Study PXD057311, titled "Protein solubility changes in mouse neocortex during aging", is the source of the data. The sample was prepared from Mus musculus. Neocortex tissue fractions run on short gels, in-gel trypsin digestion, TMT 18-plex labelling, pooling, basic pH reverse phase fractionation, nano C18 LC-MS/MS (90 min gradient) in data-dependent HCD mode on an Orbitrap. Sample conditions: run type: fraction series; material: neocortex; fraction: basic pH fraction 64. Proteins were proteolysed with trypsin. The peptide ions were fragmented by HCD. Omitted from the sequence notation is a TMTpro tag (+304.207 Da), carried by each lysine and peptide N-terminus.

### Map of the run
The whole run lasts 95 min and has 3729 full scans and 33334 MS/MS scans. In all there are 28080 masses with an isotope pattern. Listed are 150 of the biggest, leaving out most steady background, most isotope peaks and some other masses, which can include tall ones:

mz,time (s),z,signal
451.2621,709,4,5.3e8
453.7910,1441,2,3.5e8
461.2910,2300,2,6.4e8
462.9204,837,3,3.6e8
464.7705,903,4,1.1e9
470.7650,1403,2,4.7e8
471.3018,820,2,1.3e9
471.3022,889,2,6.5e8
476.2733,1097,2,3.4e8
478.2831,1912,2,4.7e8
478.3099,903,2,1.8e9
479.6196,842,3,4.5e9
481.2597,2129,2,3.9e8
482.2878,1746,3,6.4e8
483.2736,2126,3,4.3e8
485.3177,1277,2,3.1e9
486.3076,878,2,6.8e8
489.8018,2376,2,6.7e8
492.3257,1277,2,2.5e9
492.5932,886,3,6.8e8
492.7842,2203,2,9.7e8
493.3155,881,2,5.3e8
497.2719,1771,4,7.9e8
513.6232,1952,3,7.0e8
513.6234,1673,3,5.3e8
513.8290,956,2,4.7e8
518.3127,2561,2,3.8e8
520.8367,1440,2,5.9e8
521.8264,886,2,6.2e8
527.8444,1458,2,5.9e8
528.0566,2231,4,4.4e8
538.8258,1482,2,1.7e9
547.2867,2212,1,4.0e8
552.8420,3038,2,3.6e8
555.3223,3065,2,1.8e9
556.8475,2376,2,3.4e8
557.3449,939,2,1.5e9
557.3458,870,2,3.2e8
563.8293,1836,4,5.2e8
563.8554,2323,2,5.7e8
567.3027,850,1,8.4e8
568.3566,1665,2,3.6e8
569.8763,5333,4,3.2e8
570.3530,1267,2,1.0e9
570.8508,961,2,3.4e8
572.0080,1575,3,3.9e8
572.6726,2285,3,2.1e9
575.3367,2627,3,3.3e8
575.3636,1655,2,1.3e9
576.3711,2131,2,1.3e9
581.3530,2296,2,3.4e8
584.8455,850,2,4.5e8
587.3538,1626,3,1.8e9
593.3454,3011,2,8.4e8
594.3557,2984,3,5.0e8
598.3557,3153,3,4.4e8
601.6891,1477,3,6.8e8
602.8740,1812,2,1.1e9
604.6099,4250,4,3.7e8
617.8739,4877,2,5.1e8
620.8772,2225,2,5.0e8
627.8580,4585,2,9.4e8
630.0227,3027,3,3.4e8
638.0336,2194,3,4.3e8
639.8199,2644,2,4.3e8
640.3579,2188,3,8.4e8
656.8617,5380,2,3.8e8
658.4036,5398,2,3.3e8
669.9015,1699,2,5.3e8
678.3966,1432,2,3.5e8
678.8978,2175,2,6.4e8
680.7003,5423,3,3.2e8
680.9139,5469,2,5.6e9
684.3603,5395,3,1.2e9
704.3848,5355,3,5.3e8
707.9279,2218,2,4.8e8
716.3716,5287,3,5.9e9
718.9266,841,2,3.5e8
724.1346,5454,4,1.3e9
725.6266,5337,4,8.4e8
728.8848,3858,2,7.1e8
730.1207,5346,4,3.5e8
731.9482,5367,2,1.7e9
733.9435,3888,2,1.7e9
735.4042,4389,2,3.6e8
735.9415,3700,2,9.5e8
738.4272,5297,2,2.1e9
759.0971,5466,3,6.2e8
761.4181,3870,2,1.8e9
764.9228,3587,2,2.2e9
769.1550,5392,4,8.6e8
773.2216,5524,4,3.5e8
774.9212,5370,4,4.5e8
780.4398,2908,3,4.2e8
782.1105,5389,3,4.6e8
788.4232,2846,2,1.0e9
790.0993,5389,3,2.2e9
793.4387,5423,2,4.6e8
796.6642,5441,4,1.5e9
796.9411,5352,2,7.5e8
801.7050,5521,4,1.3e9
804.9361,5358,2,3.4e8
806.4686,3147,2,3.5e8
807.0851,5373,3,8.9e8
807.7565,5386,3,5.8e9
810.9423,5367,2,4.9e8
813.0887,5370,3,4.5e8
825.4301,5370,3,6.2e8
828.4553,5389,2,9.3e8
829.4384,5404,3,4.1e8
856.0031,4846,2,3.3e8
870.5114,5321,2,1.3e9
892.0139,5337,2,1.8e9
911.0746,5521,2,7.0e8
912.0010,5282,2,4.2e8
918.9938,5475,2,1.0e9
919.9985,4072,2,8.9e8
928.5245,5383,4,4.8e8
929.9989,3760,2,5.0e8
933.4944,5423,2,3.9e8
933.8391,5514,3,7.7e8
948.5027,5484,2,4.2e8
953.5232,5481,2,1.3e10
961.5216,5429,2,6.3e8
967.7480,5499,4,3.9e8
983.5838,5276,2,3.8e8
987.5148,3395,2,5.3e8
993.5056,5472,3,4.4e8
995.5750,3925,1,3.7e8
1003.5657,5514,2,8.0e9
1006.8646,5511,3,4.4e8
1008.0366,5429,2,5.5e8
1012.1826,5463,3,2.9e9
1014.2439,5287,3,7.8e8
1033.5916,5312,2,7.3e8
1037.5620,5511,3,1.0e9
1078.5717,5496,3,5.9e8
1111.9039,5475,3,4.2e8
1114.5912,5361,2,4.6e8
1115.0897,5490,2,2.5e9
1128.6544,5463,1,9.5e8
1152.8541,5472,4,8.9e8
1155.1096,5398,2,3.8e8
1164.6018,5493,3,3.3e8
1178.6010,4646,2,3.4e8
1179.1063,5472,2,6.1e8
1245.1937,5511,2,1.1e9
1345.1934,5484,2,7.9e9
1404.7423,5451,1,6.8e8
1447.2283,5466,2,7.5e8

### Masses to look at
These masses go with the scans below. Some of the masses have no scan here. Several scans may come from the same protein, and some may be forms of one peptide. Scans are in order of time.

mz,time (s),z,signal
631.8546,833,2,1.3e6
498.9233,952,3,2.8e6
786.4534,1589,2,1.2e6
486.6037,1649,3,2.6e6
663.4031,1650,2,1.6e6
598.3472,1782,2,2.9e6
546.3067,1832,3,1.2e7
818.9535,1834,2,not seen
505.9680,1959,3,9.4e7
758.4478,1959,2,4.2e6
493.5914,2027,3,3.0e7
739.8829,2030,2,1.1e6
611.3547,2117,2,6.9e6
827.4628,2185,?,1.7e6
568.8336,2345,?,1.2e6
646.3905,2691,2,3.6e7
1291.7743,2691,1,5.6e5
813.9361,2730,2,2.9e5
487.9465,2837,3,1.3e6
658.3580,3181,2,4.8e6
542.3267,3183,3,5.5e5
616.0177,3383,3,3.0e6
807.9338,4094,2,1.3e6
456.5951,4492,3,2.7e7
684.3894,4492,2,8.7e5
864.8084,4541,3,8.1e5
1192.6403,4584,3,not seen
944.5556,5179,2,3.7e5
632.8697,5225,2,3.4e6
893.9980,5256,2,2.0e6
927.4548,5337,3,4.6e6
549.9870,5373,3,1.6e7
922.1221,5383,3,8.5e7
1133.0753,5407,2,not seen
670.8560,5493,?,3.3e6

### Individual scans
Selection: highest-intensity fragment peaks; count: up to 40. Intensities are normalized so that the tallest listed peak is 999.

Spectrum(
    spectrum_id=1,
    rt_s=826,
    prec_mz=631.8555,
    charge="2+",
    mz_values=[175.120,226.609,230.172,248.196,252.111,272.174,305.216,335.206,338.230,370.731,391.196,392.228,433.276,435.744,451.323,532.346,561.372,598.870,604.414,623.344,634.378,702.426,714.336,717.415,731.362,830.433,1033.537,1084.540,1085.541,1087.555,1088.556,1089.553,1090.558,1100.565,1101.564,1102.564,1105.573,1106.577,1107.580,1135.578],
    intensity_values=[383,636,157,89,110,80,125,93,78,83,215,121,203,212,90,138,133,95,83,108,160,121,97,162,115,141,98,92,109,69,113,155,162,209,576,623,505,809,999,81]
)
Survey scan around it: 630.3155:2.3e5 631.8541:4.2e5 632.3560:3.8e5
Ranking:
* QVHNSFAR	99%
Source protein: Ubiquitin carboxyl-terminal hydrolase isozyme L5 (Uchl5, Q9WUP7)
Fragment assignments:
* 175.120 = y1
* 305.216 = cleaved tag
* 392.228 = b4++
* 433.276 = b1
* 435.744 = b5++
* 532.346 = b2
* 623.344 = precursor-NH3++
* 714.336 = y6-NH3
* 731.362 = y6
* 830.433 = y7

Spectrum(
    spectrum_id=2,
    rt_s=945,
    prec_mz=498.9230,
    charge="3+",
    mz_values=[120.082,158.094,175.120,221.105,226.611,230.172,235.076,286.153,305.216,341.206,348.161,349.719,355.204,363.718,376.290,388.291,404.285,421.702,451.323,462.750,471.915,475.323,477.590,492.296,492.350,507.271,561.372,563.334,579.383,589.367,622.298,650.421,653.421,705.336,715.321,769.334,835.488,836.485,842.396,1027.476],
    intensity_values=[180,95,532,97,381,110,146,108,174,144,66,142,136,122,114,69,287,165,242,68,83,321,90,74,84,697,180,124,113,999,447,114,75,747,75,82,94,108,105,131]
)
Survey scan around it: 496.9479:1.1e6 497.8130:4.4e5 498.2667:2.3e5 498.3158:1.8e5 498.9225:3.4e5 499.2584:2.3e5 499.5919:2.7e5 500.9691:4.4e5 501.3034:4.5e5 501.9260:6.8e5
Ranking:
* VANHM[+15.9949]DGFQR	99%
Source protein: Phosphatidylinositol-3-phosphatase SAC1 (Sacm1l, Q9EP69)
Fragment assignments:
* 120.082 = imm F
* 158.094 = y1-NH3
* 175.120 = y1
* 286.153 = y2-NH3
* 305.216 = cleaved tag
* 355.204 = b4-NH3++
* 363.718 = b4++
* 376.290 = a1
* 404.285 = b1
* 475.323 = b2
* 477.590 = precursor-CH4SO+++
* 507.271 = y4
* 561.372 = a3
* 589.367 = b3
* 622.298 = y5
* 705.336 = y6-CH4SO
* 769.334 = y6
* 842.396 = y7-CH4SO
* 1027.476 = y9-CH4SO

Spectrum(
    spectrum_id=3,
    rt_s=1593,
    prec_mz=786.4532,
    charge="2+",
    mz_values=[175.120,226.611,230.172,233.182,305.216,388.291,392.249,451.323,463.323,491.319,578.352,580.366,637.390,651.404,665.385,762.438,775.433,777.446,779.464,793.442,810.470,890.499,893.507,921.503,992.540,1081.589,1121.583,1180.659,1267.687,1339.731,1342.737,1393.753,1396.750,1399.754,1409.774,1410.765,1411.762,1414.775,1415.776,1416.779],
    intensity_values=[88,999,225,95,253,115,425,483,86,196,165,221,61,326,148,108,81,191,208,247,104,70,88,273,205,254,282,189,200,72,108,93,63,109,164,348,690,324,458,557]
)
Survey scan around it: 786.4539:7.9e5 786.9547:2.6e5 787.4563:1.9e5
Ranking:
* SVSSQQAEK	99%
Source protein: Protein piccolo (Pclo, Q9QYX7)
Fragment assignments:
* 305.216 = cleaved tag
* 392.249 = b1
* 451.323 = y1
* 463.323 = a2
* 491.319 = b2
* 578.352 = b3
* 580.366 = y2
* 637.390 = a4
* 651.404 = y3
* 665.385 = b4
* 762.438 = y4-NH3
* 775.433 = b5-H2O
* 777.446 = precursor-H2O++
* 779.464 = y4
* 793.442 = b5
* 890.499 = y5-NH3
* 893.507 = a6
* 921.503 = b6
* 992.540 = b7
* 1081.589 = y7
* 1121.583 = b8
* 1180.659 = y8

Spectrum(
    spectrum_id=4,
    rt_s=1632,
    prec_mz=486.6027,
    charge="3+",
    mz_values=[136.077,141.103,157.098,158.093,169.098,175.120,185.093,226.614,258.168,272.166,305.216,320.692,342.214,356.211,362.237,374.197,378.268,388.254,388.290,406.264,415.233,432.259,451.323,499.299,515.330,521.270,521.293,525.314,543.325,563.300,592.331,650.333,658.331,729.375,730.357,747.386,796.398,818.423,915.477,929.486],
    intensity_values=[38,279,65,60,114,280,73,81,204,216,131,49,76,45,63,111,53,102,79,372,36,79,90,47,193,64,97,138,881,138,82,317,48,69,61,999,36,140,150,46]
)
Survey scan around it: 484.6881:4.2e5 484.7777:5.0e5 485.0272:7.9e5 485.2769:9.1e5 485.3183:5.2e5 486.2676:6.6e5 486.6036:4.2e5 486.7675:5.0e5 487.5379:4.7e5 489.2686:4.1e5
Ranking:
* THPAPSMGSLR	99%
Source protein: Signal-induced proliferation-associated 1-like protein 2 (Sipa1l2, Q80TE4)
Fragment assignments:
* 141.103 = PA-CO internal
* 157.098 = PS-CO internal
* 158.093 = y1-NH3
* 169.098 = PA internal
* 175.120 = y1
* 185.093 = PS internal
* 272.166 = b2++
* 305.216 = cleaved tag
* 320.692 = b3++
* 356.211 = b4++
* 374.197 = y7++
* 378.268 = a1
* 406.264 = b1
* 415.233 = y4-NH3
* 432.259 = y4
* 515.330 = a2
* 525.314 = b2-H2O
* 543.325 = b2
* 563.300 = y5
* 650.333 = y6
* 729.375 = y7-H2O
* 730.357 = y7-NH3
* 747.386 = y7
* 818.423 = y8
* 915.477 = y9

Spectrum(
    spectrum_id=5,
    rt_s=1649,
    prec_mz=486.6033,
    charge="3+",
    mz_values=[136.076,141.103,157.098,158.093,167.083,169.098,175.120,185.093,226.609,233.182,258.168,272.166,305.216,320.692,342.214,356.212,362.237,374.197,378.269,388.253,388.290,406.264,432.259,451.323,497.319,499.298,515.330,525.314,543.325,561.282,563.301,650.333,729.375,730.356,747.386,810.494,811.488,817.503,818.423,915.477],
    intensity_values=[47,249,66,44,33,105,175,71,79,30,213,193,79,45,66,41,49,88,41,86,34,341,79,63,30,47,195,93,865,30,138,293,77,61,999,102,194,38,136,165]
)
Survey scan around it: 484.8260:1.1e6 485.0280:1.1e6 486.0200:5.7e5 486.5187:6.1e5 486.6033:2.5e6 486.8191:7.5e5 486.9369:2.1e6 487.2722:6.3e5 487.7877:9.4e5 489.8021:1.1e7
Same precursor as scan 4 and at about the same time. The peaks in common include scan 4's y1, y4, y5, y6, y7, y7++, y8 and y9.
Ranking:
* THPAPSMGSLR	99%
Source protein: Signal-induced proliferation-associated 1-like protein 2 (Sipa1l2, Q80TE4)
Fragment assignments:
* 141.103 = PA-CO internal
* 157.098 = PS-CO internal
* 158.093 = y1-NH3
* 167.083 = PS-H2O internal
* 169.098 = PA internal
* 175.120 = y1
* 185.093 = PS internal
* 272.166 = b2++
* 305.216 = cleaved tag
* 320.692 = b3++
* 356.212 = b4++
* 374.197 = y7++
* 378.269 = a1
* 406.264 = b1
* 432.259 = y4
* 515.330 = a2
* 525.314 = b2-H2O
* 543.325 = b2
* 563.301 = y5
* 650.333 = y6
* 729.375 = y7-H2O
* 730.356 = y7-NH3
* 747.386 = y7
* 818.423 = y8
* 915.477 = y9

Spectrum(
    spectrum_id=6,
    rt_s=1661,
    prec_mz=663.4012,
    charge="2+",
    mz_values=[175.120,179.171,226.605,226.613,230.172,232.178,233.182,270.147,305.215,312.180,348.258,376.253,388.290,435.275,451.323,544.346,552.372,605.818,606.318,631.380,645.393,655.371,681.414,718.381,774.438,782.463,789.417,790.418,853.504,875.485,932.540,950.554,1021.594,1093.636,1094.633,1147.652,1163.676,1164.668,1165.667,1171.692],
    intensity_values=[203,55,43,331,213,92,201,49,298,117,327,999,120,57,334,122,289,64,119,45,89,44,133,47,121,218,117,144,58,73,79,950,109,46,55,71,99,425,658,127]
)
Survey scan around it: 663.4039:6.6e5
Ranking:
* APATETK	99%
Source protein: Protein ELFN1 (Elfn1, Q8C8T7)
Fragment assignments:
* 270.147 = PAT internal
* 305.215 = cleaved tag
* 348.258 = a1
* 376.253 = b1
* 451.323 = y1
* 544.346 = b3
* 552.372 = y2
* 645.393 = b4
* 681.414 = y3
* 774.438 = b5
* 782.463 = y4
* 853.504 = y5
* 875.485 = b6
* 932.540 = y6-H2O
* 950.554 = y6

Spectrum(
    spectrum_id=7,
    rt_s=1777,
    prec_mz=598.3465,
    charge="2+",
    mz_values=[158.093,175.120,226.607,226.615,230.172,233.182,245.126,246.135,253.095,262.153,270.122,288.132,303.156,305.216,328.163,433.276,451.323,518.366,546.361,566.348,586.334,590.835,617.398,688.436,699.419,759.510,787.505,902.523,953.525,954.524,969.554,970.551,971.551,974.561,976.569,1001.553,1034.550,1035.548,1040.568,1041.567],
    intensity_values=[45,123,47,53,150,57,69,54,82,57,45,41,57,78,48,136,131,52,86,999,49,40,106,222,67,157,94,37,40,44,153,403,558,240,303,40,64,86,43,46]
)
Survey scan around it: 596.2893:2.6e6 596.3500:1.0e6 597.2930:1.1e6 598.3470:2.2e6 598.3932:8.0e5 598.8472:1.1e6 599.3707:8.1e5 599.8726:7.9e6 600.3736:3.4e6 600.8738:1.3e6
Ranking:
* QIAAVM[+15.9949]SR	99%
Source protein: Protein piccolo (Pclo, Q9QYX7)
Fragment assignments:
* 158.093 = y1-NH3
* 175.120 = y1
* 245.126 = y2-NH3
* 262.153 = y2
* 305.216 = cleaved tag
* 433.276 = b1
* 518.366 = a2
* 546.361 = b2
* 566.348 = precursor-CH4SO++
* 586.334 = y6-CH4SO
* 617.398 = b3
* 688.436 = b4
* 699.419 = y7-CH4SO
* 759.510 = a5
* 787.505 = b5

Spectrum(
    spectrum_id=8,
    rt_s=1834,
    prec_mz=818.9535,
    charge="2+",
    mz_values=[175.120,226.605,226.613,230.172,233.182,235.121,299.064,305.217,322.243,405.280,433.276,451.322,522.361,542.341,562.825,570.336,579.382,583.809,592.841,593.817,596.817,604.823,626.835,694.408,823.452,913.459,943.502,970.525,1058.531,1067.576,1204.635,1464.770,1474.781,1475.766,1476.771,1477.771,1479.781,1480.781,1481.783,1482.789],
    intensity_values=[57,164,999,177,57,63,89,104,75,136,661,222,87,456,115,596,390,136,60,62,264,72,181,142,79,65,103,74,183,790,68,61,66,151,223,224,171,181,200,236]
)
Ranking:
* QHPFEDGAK	99%
Source protein: Cyclin-G-associated kinase (Gak, Q99KY4)
Fragment assignments:
* 235.121 = HP internal
* 305.217 = cleaved tag
* 405.280 = a1
* 433.276 = b1
* 451.322 = y1
* 522.361 = y2
* 542.341 = a2
* 570.336 = b2
* 579.382 = y3
* 593.817 = y8-H2O++
* 694.408 = y4
* 823.452 = y5
* 943.502 = b5
* 970.525 = y6
* 1058.531 = b6
* 1067.576 = y7
* 1204.635 = y8

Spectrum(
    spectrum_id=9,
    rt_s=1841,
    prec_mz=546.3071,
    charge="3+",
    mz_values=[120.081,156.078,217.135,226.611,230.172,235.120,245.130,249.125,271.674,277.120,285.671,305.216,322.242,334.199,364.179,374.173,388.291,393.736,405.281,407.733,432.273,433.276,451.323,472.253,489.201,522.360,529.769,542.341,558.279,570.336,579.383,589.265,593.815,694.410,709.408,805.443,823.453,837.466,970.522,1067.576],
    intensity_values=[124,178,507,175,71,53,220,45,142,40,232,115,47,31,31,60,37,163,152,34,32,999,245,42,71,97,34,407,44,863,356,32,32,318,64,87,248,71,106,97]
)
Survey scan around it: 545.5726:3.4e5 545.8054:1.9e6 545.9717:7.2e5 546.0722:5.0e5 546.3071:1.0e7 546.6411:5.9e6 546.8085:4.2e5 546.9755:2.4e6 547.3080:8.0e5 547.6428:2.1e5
The same neutral mass as scan 8, at another charge and at about the same time. The peaks in common include that scan's b2, y1, y2, y3, y4, y5, y6 and y7.
Ranking:
* QHPFEDGAK	99%
Source protein: Cyclin-G-associated kinase (Gak, Q99KY4)
Fragment assignments:
* 120.081 = imm F
* 217.135 = PF-CO internal
* 235.120 = HP internal
* 245.130 = PF internal
* 249.125 = FE-CO internal
* 277.120 = FE internal
* 285.671 = b2++
* 305.216 = cleaved tag
* 334.199 = b3++
* 374.173 = PFE internal
* 405.281 = a1
* 407.733 = b4++
* 433.276 = b1
* 451.323 = y1
* 472.253 = b5++
* 489.201 = PFED internal
* 522.360 = y2
* 529.769 = b6++
* 542.341 = a2
* 558.279 = b7++
* 570.336 = b2
* 579.383 = y3
* 593.815 = y8-H2O++
* 694.410 = y4
* 805.443 = y5-H2O
* 823.453 = y5
* 970.522 = y6
* 1067.576 = y7

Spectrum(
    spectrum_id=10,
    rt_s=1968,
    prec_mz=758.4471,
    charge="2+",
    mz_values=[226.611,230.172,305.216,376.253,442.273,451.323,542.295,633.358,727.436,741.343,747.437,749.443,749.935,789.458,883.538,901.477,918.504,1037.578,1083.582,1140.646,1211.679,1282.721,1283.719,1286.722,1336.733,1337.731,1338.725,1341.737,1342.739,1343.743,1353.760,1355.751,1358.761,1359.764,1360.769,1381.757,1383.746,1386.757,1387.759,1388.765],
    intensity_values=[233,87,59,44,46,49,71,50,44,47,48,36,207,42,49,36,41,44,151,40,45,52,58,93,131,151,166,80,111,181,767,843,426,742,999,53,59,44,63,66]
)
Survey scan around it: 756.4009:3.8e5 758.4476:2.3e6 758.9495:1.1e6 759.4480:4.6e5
Ranking:
* AGAEREFK	90%
Source protein: ADP/ATP translocase 2 (Slc25a5, P51881)
Fragment assignments:
* 305.216 = cleaved tag
* 376.253 = b1
* 442.273 = y4++
* 451.323 = y1
* 633.358 = b4
* 727.436 = y3
* 749.443 = precursor-H2O++
* 749.935 = precursor-NH3++
* 789.458 = b5
* 883.538 = y4
* 901.477 = b6-NH3
* 918.504 = b6
* 1140.646 = y7

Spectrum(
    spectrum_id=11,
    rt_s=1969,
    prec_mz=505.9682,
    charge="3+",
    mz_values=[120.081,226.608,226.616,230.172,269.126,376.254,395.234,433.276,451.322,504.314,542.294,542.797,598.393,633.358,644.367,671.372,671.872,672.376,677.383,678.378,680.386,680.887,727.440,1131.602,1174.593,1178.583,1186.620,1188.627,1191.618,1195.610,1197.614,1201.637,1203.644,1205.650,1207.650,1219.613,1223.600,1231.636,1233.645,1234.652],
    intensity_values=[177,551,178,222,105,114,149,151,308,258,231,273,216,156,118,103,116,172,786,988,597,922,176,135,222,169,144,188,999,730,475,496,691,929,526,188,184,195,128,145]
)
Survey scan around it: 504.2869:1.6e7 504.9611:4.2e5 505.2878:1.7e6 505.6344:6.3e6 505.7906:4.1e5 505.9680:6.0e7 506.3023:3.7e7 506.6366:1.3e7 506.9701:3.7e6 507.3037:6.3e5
The same neutral mass as scan 10, in a different charge state and at about the same time. Recurring here: scan 10's b1, b4, y1 and y3.
Ranking:
* AGAEREFK	90%
Source protein: ADP/ATP translocase 2 (Slc25a5, P51881)
Fragment assignments:
* 120.081 = imm F
* 376.254 = b1
* 395.234 = b5++
* 433.276 = b2
* 451.322 = y1
* 504.314 = b3
* 598.393 = y2
* 633.358 = b4
* 727.440 = y3

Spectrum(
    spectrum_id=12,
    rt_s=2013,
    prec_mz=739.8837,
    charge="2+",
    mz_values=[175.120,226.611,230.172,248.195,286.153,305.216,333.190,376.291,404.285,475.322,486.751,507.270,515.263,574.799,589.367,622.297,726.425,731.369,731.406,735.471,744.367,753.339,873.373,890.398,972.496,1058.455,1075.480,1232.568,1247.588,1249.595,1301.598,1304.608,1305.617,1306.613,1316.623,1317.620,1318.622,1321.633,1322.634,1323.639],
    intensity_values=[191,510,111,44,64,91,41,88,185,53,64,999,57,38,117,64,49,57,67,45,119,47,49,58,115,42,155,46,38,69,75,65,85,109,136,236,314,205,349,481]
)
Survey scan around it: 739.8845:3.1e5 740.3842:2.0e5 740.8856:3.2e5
Compared with scan 2, the neutral mass is about 15.99 Da lighter. The peaks in common include that scan's b1, b2, b3, y1, y4 and y5. Shifted by that mass: that scan's y6 to 753.339.
Ranking:
* VANHMDGFQR	99%
Source protein: Phosphatidylinositol-3-phosphatase SAC1 (Sacm1l, Q9EP69)
Fragment assignments:
* 175.120 = y1
* 286.153 = y2-NH3
* 305.216 = cleaved tag
* 376.291 = a1
* 404.285 = b1
* 475.322 = b2
* 486.751 = b6++
* 507.270 = y4
* 515.263 = b7++
* 589.367 = b3
* 622.297 = y5
* 726.425 = b4
* 731.369 = precursor-NH3++
* 753.339 = y6
* 873.373 = y7-NH3
* 890.398 = y7
* 972.496 = b6
* 1058.455 = y9-NH3
* 1075.480 = y9

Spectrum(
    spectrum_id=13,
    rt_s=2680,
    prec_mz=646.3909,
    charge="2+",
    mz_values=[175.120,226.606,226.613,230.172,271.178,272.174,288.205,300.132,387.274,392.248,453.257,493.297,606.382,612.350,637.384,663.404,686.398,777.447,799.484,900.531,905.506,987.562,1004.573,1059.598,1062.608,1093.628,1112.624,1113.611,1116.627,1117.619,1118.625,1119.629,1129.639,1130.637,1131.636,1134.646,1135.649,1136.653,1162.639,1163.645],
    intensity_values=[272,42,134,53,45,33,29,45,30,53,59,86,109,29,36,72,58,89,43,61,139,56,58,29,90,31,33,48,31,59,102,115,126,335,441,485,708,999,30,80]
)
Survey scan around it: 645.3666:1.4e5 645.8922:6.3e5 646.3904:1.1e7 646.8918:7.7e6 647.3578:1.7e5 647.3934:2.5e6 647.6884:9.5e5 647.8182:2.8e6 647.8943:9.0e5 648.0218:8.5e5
Ranking:
* STIGNQVIR	99%
Source protein: Dynamin-3 (Dnm3, Q8BZ98)
Fragment assignments:
* 175.120 = y1
* 271.178 = y2-NH3
* 288.205 = y2
* 300.132 = GNQ internal
* 387.274 = y3
* 392.248 = b1
* 493.297 = b2
* 606.382 = b3
* 612.350 = y5-NH3
* 637.384 = precursor-H2O++
* 663.404 = b4
* 686.398 = y6
* 777.447 = b5
* 799.484 = y7
* 900.531 = y8
* 905.506 = b6
* 1004.573 = b7

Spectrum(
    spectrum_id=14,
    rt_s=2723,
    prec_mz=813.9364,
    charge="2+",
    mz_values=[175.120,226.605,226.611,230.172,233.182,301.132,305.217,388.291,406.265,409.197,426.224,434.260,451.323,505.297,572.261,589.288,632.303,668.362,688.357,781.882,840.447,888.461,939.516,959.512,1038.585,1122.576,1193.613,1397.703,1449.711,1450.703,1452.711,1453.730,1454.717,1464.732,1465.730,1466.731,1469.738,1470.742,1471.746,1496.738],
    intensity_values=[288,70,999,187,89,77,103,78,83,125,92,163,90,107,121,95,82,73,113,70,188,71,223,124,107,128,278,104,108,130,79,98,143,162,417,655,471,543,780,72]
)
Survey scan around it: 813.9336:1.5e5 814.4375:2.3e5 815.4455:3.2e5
Ranking:
* EAYTAVVYHNR	99%
Source protein: Dedicator of cytokinesis protein 7 (Dock7, Q8R1A4)
Fragment assignments:
* 175.120 = y1
* 305.217 = cleaved tag
* 406.265 = a1
* 409.197 = y3-NH3
* 426.224 = y3
* 434.260 = b1
* 505.297 = b2
* 572.261 = y4-NH3
* 589.288 = y4
* 668.362 = b3
* 688.357 = y5
* 840.447 = b5
* 939.516 = b6
* 959.512 = y8
* 1038.585 = b7
* 1122.576 = y9
* 1193.613 = y10

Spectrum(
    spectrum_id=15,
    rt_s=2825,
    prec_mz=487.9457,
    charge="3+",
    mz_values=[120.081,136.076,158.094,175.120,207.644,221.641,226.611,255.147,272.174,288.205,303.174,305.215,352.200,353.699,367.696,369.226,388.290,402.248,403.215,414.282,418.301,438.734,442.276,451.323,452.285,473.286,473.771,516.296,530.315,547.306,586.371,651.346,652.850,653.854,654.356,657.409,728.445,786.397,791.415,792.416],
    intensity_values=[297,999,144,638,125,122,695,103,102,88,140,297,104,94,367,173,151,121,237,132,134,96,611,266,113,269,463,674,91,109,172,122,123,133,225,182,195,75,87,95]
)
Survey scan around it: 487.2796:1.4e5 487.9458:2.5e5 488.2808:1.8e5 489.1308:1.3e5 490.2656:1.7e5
Ranking:
* HYEAALAAGVR	99%
Source protein: MNTK1 (Kcnk12, Q76M80)
Fragment assignments:
* 136.076 = imm Y
* 158.094 = y1-NH3
* 175.120 = y1
* 221.641 = b1++
* 303.174 = b2++
* 305.215 = cleaved tag
* 367.696 = b3++
* 402.248 = y4
* 403.215 = b4++
* 414.282 = a1
* 438.734 = b5++
* 442.276 = b1
* 473.286 = y5
* 586.371 = y6
* 657.409 = y7
* 728.445 = y8

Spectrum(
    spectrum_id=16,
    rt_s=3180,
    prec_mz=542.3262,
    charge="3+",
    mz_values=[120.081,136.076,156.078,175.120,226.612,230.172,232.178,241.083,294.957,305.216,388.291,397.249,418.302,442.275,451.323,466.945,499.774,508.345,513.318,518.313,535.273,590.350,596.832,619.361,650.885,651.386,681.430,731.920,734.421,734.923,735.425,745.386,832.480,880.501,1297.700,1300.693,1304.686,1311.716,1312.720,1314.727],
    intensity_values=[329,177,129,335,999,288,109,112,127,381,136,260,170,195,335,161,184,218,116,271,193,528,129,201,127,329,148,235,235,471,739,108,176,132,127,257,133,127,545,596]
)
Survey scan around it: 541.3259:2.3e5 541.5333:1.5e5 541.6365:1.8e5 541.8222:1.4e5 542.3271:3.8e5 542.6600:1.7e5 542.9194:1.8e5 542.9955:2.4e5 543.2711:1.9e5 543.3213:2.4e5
Ranking:
* IGDIEERGK	85%
* anything else	15%
Source protein: Rabphilin-3A (Rph3a, P47708)
Fragment assignments:
* 305.216 = cleaved tag
* 397.249 = y4++
* 418.302 = b1
* 451.323 = y1
* 508.345 = y2
* 518.313 = y6++
* 590.350 = b3
* 832.480 = b5

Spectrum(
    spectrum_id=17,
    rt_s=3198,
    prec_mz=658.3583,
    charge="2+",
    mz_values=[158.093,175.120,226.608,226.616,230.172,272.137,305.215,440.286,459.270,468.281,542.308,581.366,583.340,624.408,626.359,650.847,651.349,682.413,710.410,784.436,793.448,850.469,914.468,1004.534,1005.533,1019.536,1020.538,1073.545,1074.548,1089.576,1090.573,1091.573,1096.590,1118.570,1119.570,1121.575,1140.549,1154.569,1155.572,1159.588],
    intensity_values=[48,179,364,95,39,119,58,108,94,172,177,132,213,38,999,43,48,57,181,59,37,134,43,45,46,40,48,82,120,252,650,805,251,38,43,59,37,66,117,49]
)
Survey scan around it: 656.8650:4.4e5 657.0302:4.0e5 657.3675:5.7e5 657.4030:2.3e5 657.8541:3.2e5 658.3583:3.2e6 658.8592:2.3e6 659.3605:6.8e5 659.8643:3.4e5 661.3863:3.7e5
Ranking:
* YLEM[+15.9949]GINR	99%
Source protein: Protein piccolo (Pclo, Q9QYX7)
Fragment assignments:
* 158.093 = y1-NH3
* 175.120 = y1
* 272.137 = y2-NH3
* 305.215 = cleaved tag
* 440.286 = a1
* 459.270 = y4
* 468.281 = b1
* 542.308 = y5-CH4SO
* 581.366 = b2
* 626.359 = precursor-CH4SO++
* 682.413 = a3
* 710.410 = b3
* 784.436 = y7-CH4SO
* 793.448 = b4-CH4SO
* 850.469 = b5-CH4SO
* 914.468 = b5

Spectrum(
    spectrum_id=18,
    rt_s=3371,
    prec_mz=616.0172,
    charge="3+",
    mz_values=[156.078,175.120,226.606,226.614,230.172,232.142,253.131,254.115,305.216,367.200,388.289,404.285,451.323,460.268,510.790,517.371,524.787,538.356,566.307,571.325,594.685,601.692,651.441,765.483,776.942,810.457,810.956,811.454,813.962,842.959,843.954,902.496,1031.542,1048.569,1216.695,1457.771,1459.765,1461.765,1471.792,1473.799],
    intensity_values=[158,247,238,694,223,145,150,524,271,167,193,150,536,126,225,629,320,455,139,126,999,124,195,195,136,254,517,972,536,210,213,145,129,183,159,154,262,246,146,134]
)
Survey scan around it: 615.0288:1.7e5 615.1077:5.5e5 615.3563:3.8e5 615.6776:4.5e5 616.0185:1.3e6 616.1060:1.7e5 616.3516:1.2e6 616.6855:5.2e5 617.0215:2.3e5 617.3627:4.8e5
Ranking:
* LRDTEEM[+15.9949]LSK	99%
Source protein: Charged multivesicular body protein 4b (Chmp4b, Q9D8B3)
Fragment assignments:
* 305.216 = cleaved tag
* 451.323 = y1
* 460.268 = b5++
* 524.787 = b6++
* 538.356 = y2
* 594.685 = precursor-CH4SO+++
* 651.441 = y3
* 902.496 = b5-NH3
* 1031.542 = b6-NH3
* 1048.569 = b6

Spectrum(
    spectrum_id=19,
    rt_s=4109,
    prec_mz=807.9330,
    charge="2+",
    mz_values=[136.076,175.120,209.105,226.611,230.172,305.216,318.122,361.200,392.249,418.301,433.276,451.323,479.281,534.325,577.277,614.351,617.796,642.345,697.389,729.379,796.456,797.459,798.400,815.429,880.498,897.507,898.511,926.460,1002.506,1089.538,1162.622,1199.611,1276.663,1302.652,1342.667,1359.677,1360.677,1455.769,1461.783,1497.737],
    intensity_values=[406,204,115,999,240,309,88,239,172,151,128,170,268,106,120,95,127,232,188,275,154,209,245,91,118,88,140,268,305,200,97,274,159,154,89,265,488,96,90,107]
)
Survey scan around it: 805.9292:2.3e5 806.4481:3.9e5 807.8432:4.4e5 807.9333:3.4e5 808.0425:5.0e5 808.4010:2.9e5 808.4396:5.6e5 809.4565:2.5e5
Ranking:
* QTYVTYTNHAI	90%
Source protein: Metabotropic glutamate receptor 4 (Grm4, Q68EF4)
Fragment assignments:
* 136.076 = imm Y
* 305.216 = cleaved tag
* 433.276 = b1
* 534.325 = b2
* 697.389 = b3
* 796.456 = b4
* 897.507 = b5

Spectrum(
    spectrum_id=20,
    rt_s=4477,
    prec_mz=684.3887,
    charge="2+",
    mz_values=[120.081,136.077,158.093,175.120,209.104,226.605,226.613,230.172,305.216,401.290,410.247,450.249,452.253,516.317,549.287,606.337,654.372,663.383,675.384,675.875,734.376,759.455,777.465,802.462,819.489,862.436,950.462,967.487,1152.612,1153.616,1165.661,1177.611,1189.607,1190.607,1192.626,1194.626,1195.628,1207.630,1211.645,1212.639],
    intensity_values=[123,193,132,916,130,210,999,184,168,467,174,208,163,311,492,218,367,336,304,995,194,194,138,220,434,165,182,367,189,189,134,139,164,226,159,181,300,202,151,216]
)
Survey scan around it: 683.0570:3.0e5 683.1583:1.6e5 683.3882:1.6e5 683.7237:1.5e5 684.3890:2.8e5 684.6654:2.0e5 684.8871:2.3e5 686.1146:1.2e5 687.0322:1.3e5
Ranking:
* EDFRDLIR	98%
Source protein: NEDD8-activating enzyme E1 regulatory subunit (Nae1, Q8VBW6)
Fragment assignments:
* 120.081 = imm F
* 158.093 = y1-NH3
* 175.120 = y1
* 305.216 = cleaved tag
* 401.290 = y3
* 410.247 = y6++
* 516.317 = y4
* 549.287 = b2
* 675.384 = precursor-H2O++
* 675.875 = precursor-NH3++
* 802.462 = y6-NH3
* 819.489 = y6
* 950.462 = b5-NH3
* 967.487 = b5

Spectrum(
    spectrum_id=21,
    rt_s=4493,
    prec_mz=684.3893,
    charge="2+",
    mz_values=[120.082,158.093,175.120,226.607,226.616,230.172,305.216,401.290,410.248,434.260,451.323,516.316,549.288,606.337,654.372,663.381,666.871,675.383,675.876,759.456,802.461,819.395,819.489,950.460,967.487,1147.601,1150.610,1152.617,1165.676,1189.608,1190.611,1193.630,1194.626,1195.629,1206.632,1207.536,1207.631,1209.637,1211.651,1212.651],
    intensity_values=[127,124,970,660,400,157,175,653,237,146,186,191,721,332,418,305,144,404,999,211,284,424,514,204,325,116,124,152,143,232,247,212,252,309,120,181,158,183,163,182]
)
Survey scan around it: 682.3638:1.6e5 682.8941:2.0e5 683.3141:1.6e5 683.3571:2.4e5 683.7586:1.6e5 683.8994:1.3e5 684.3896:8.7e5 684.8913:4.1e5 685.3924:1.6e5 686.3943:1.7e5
The same precursor as scan 20 and at about the same time. The peaks in common include scan 20's b2, b5, y1, y3, y4, y6 and y6++.
Ranking:
* EDFRDLIR	99%
Source protein: NEDD8-activating enzyme E1 regulatory subunit (Nae1, Q8VBW6)
Fragment assignments:
* 120.082 = imm F
* 158.093 = y1-NH3
* 175.120 = y1
* 305.216 = cleaved tag
* 401.290 = y3
* 410.248 = y6++
* 434.260 = b1
* 516.316 = y4
* 549.288 = b2
* 675.383 = precursor-H2O++
* 675.876 = precursor-NH3++
* 802.461 = y6-NH3
* 819.489 = y6
* 950.460 = b5-NH3
* 967.487 = b5

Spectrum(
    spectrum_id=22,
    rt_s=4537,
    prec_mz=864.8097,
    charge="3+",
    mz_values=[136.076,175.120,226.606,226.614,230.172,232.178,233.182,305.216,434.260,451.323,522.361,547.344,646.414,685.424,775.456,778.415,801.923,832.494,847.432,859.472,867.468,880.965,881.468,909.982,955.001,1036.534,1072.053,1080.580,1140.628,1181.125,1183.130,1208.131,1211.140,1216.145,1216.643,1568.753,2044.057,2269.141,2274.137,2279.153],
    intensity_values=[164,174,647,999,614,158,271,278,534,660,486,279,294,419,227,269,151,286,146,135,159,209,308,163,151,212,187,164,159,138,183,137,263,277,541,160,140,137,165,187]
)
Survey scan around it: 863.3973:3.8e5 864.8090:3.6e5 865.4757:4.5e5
Ranking:
* EIVESGRGAATQQEFYAK	90%
Source protein: Huntingtin-interacting protein 1-related protein (Hip1r, Q9JKY5)
Fragment assignments:
* 136.076 = imm Y
* 305.216 = cleaved tag
* 434.260 = b1
* 451.323 = y1
* 522.361 = y2
* 547.344 = b2
* 646.414 = b3
* 685.424 = y3
* 775.456 = b4
* 832.494 = y4
* 880.965 = b14++
* 881.468 = b14++ isotope

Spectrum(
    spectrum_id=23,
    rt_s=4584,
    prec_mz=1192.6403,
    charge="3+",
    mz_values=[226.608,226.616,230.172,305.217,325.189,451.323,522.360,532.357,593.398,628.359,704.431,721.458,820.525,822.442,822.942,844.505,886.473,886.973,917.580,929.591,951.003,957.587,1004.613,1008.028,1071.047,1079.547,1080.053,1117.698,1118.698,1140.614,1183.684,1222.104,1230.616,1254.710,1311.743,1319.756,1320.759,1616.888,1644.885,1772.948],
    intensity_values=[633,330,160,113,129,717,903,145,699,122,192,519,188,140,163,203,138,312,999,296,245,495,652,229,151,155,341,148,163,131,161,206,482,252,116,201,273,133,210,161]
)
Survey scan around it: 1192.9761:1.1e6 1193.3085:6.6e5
Ranking:
* ARPSQLPEQSSSAQQNGSVSDISPVQAAK	99%
Source protein: Kinesin-like protein KIF2A (Kif2a, P28740)
Fragment assignments:
* 305.217 = cleaved tag
* 325.189 = PVQ internal
* 451.323 = y1
* 522.360 = y2
* 532.357 = b2
* 593.398 = y3
* 704.431 = y4-NH3
* 721.458 = y4
* 820.525 = y5
* 822.442 = b13++
* 822.942 = b13++ isotope
* 844.505 = b5
* 886.473 = b14++
* 917.580 = y6
* 929.591 = a6
* 957.587 = b6
* 1004.613 = y7
* 1071.047 = b18-NH3++
* 1079.547 = b18++
* 1080.053 = b18++ isotope
* 1117.698 = y8
* 1118.698 = y8 isotope
* 1183.684 = b8
* 1311.743 = b9
* 1319.756 = y10
* 1320.759 = y10 isotope

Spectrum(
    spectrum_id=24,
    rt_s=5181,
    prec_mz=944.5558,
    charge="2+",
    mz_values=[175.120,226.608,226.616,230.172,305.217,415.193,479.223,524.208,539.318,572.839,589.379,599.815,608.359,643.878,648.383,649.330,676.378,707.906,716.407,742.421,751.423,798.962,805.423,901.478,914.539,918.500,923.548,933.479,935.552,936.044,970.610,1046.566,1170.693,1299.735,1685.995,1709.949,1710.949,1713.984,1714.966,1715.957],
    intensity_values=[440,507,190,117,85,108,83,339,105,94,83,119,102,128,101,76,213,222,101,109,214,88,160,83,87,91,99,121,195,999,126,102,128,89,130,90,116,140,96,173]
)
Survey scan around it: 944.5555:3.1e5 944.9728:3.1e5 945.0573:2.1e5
Ranking:
* QREAELLAAQSLVR	99%
Source protein: Huntingtin-interacting protein 1-related protein (Hip1r, Q9JKY5)
Fragment assignments:
* 175.120 = y1
* 305.217 = cleaved tag
* 572.839 = b7++
* 589.379 = b2
* 608.359 = b8++
* 643.878 = b9++
* 707.906 = b10++
* 742.421 = b11-H2O++
* 751.423 = b11++
* 798.962 = b12-H2O++
* 901.478 = b5-NH3
* 918.500 = b5
* 935.552 = precursor-H2O++
* 936.044 = precursor-NH3++
* 970.610 = y9
* 1170.693 = y11
* 1299.735 = y12
* 1685.995 = a13
* 1713.984 = b13

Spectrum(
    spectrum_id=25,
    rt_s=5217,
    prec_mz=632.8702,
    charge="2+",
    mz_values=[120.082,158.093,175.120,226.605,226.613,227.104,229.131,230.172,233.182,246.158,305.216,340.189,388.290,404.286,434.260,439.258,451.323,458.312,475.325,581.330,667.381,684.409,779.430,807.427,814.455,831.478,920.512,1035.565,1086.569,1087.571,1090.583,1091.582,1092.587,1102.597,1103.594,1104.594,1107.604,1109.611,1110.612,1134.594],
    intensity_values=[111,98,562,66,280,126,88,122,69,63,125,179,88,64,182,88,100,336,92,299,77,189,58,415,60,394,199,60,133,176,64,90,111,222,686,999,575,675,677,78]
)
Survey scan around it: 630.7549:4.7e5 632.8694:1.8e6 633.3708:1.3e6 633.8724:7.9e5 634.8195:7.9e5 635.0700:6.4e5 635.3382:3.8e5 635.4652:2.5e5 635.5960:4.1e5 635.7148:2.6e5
Ranking:
* EFPELVAR	99%
Source protein: Protein ecdysoneless homolog (Ecd, Q9CS74)
Fragment assignments:
* 120.082 = imm F
* 158.093 = y1-NH3
* 175.120 = y1
* 229.131 = y2-NH3
* 246.158 = y2
* 305.216 = cleaved tag
* 340.189 = PEL internal
* 434.260 = b1
* 439.258 = PELV internal
* 458.312 = y4
* 581.330 = b2
* 667.381 = y6-NH3
* 684.409 = y6
* 779.430 = a4
* 807.427 = b4
* 814.455 = y7-NH3
* 831.478 = y7
* 920.512 = b5

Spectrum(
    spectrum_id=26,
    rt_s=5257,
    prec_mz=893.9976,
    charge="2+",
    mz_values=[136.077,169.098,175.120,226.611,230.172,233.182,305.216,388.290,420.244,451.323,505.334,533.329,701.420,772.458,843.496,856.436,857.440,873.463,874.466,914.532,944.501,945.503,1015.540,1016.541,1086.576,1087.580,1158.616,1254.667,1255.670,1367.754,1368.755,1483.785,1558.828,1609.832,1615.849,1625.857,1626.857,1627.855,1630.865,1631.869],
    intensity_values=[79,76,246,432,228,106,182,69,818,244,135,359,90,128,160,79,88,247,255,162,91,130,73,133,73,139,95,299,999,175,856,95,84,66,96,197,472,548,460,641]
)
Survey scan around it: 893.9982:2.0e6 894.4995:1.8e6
Ranking:
* DLPAAAAPAGPASFAR	90%
Source protein: 6-phosphogluconolactonase (Pgls, Q9CQ60)
Fragment assignments:
* 175.120 = y1
* 305.216 = cleaved tag
* 420.244 = b1
* 505.334 = a2
* 533.329 = b2
* 701.420 = b4
* 772.458 = b5
* 843.496 = b6
* 856.436 = y9-NH3
* 873.463 = y9
* 874.466 = y9 isotope
* 914.532 = b7
* 944.501 = y10
* 1015.540 = y11
* 1086.576 = y12
* 1254.667 = y14
* 1367.754 = y15

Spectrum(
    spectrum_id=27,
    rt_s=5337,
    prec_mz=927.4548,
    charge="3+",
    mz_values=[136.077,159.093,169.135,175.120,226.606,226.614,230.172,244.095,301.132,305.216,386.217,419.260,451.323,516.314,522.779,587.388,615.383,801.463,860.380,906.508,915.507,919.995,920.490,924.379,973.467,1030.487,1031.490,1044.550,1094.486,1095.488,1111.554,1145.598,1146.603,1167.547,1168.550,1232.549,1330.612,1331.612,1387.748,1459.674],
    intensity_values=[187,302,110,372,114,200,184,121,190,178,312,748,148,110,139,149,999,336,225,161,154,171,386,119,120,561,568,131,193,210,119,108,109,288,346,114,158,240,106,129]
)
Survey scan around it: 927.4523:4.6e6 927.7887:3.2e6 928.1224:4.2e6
Ranking:
* NPVWNETLQYHGITEEDM[+15.9949]QR	99%
Source protein: Rabphilin-3A (Rph3a, P47708)
Fragment assignments:
* 136.077 = imm Y
* 159.093 = imm W
* 175.120 = y1
* 244.095 = NE internal
* 301.132 = WN internal
* 305.216 = cleaved tag
* 386.217 = y3-CH4SO
* 419.260 = b1
* 516.314 = b2
* 587.388 = a3
* 615.383 = b3
* 801.463 = b4
* 860.380 = y7-CH4SO
* 915.507 = b5
* 924.379 = y7
* 973.467 = y8-CH4SO
* 1030.487 = y9-CH4SO
* 1031.490 = y9-CH4SO isotope
* 1044.550 = b6
* 1094.486 = y9
* 1095.488 = y9 isotope
* 1145.598 = b7
* 1146.603 = b7 isotope
* 1167.547 = y10-CH4SO
* 1168.550 = y10-CH4SO isotope
* 1330.612 = y11-CH4SO
* 1331.612 = y11-CH4SO isotope

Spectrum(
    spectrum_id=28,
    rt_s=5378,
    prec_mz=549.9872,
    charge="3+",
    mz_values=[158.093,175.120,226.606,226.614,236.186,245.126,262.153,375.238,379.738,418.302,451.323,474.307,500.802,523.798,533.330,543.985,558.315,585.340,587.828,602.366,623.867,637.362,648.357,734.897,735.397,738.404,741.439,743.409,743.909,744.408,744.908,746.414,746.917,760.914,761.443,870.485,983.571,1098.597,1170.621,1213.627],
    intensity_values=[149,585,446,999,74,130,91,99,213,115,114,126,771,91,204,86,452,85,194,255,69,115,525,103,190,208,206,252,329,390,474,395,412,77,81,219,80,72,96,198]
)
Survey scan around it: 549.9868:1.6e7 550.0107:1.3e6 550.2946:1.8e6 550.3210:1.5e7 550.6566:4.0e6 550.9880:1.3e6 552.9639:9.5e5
Ranking:
* IDDLERQVLSR	99%
Source protein: Neuronal pentraxin-1 (Nptx1, Q62443)
Fragment assignments:
* 158.093 = y1-NH3
* 175.120 = y1
* 245.126 = y2-NH3
* 262.153 = y2
* 375.238 = y3
* 379.738 = y6++
* 418.302 = b1
* 474.307 = y4
* 500.802 = y8++
* 523.798 = b6++
* 533.330 = b2
* 543.985 = precursor-H2O+++
* 558.315 = y9++
* 585.340 = y5-NH3
* 587.828 = b7++
* 602.366 = y5
* 637.362 = b8++
* 648.357 = b3
* 741.439 = y6-NH3
* 761.443 = b4
* 870.485 = y7-NH3
* 983.571 = y8-NH3
* 1098.597 = y9-NH3
* 1213.627 = y10-NH3

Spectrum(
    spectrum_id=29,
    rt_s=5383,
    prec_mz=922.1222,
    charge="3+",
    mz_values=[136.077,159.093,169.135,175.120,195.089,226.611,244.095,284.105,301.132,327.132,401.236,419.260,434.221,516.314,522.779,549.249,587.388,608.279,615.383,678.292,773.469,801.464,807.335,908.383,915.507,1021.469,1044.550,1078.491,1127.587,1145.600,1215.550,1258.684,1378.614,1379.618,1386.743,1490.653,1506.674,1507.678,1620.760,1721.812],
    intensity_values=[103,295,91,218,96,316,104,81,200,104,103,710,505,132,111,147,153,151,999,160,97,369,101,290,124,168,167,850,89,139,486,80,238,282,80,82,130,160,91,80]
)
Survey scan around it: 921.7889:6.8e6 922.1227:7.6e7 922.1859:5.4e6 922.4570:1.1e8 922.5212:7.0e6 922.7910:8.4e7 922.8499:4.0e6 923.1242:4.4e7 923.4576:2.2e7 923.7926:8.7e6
Compared with scan 27, this peptide measures about 16.00 Da lighter. Shared peaks include that scan's b1, b2, b3, b4, b5, b6, b7 and y1. Shifted by that mass: scan 27's y7 to 908.383, y9 to 1078.491.
Ranking:
* NPVWNETLQYHGITEEDMQR	99%
Source protein: Rabphilin-3A (Rph3a, P47708)
Fragment assignments:
* 136.077 = imm Y
* 159.093 = imm W
* 175.120 = y1
* 195.089 = HG internal
* 244.095 = NE internal
* 301.132 = WN internal
* 419.260 = b1
* 434.221 = y3
* 516.314 = b2
* 549.249 = y4
* 587.388 = a3
* 608.279 = y10++
* 615.383 = b3
* 678.292 = y5
* 773.469 = a4
* 801.464 = b4
* 807.335 = y6
* 908.383 = y7
* 915.507 = b5
* 1021.469 = y8
* 1044.550 = b6
* 1078.491 = y9
* 1127.587 = b7-H2O
* 1145.600 = b7
* 1215.550 = y10
* 1258.684 = b8
* 1378.614 = y11
* 1379.618 = y11 isotope
* 1386.743 = b9
* 1506.674 = y12
* 1507.678 = y12 isotope

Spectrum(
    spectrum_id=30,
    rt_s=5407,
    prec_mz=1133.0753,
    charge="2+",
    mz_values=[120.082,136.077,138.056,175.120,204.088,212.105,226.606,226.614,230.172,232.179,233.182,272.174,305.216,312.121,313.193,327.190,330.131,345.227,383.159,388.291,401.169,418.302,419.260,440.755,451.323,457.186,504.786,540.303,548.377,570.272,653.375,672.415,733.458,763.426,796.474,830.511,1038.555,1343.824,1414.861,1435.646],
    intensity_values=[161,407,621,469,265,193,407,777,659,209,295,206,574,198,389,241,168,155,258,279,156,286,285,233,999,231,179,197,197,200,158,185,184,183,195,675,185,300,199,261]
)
Ranking:
* ESETGFMFSDPPGQK	60%
* anything else	40%
Source protein: SLIT and NTRK-like protein 4 (Slitrk4, Q810B8), if the peptide is right
Fragment assignments:
* 120.082 = imm F
* 305.216 = cleaved tag
* 451.323 = y1
* 733.458 = y4
* 830.511 = y5
* 1435.646 = b10

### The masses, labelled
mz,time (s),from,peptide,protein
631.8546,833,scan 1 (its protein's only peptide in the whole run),QVHNSFAR,Uchl5 (rests on one peptide)
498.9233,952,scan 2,VANHM[+15.9949]DGFQR,Sacm1l
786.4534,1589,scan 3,SVSSQQAEK,Pclo
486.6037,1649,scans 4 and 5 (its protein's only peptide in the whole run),THPAPSMGSLR,Sipa1l2 (rests on one peptide)
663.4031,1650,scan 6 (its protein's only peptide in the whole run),APATETK,Elfn1 (rests on one peptide)
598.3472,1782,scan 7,QIAAVM[+15.9949]SR,Pclo
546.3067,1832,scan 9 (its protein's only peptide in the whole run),QHPFEDGAK,Gak (rests on one peptide)
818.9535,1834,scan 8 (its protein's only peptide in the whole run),QHPFEDGAK,Gak (rests on one peptide)
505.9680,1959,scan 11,AGAEREFK,Slc25a5
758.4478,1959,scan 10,AGAEREFK,Slc25a5
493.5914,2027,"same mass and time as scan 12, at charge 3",VANHMDGFQR,Sacm1l
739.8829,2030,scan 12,VANHMDGFQR,Sacm1l
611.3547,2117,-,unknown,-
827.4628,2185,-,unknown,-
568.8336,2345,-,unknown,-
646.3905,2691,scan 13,STIGNQVIR,Dnm3
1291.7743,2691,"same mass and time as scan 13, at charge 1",STIGNQVIR,Dnm3
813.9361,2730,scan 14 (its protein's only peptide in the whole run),EAYTAVVYHNR,Dock7 (rests on one peptide)
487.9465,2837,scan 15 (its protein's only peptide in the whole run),HYEAALAAGVR,Kcnk12 (rests on one peptide)
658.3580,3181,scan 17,YLEM[+15.9949]GINR,Pclo
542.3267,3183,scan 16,IGDIEERGK,Rph3a
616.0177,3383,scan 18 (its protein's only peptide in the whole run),LRDTEEM[+15.9949]LSK,Chmp4b (rests on one peptide)
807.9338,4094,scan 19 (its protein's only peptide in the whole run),QTYVTYTNHAI,Grm4 (rests on one peptide)
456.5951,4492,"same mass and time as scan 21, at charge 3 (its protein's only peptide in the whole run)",EDFRDLIR,Nae1 (rests on one peptide)
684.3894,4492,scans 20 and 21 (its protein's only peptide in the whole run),EDFRDLIR,Nae1 (rests on one peptide)
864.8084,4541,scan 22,EIVESGRGAATQQEFYAK,Hip1r
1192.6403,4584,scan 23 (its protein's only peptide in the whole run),ARPSQLPEQSSSAQQNGSVSDISPVQAAK,Kif2a (rests on one peptide)
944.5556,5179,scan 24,QREAELLAAQSLVR,Hip1r
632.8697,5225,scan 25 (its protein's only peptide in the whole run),EFPELVAR,Ecd (rests on one peptide)
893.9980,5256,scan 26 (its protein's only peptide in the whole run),DLPAAAAPAGPASFAR,Pgls (rests on one peptide)
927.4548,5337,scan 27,NPVWNETLQYHGITEEDM[+15.9949]QR,Rph3a
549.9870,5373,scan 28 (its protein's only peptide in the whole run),IDDLERQVLSR,Nptx1 (rests on one peptide)
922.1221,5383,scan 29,NPVWNETLQYHGITEEDMQR,Rph3a
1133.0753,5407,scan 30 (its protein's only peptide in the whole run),ESETGFMFSDPPGQK (uncertain),"Slitrk4, if the peptide is right (rests on one peptide)"
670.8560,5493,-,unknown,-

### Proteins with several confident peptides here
- Scans 3, 7 and 17: 3 peptides of Protein piccolo (Pclo, Q9QYX7). These scans cover residues 52-59, 235-243 and 3728-3735 of its 5068 residues.
- Scans 16, 27 and 29: 2 peptides of Rabphilin-3A (Rph3a, P47708). These scans cover residues 443-462 and 532-540 of its 681 residues.
- Scans 22 and 24: 2 peptides of Huntingtin-interacting protein 1-related protein (Hip1r, Q9JKY5). These scans cover residues 565-578 and 847-864 of its 1068 residues.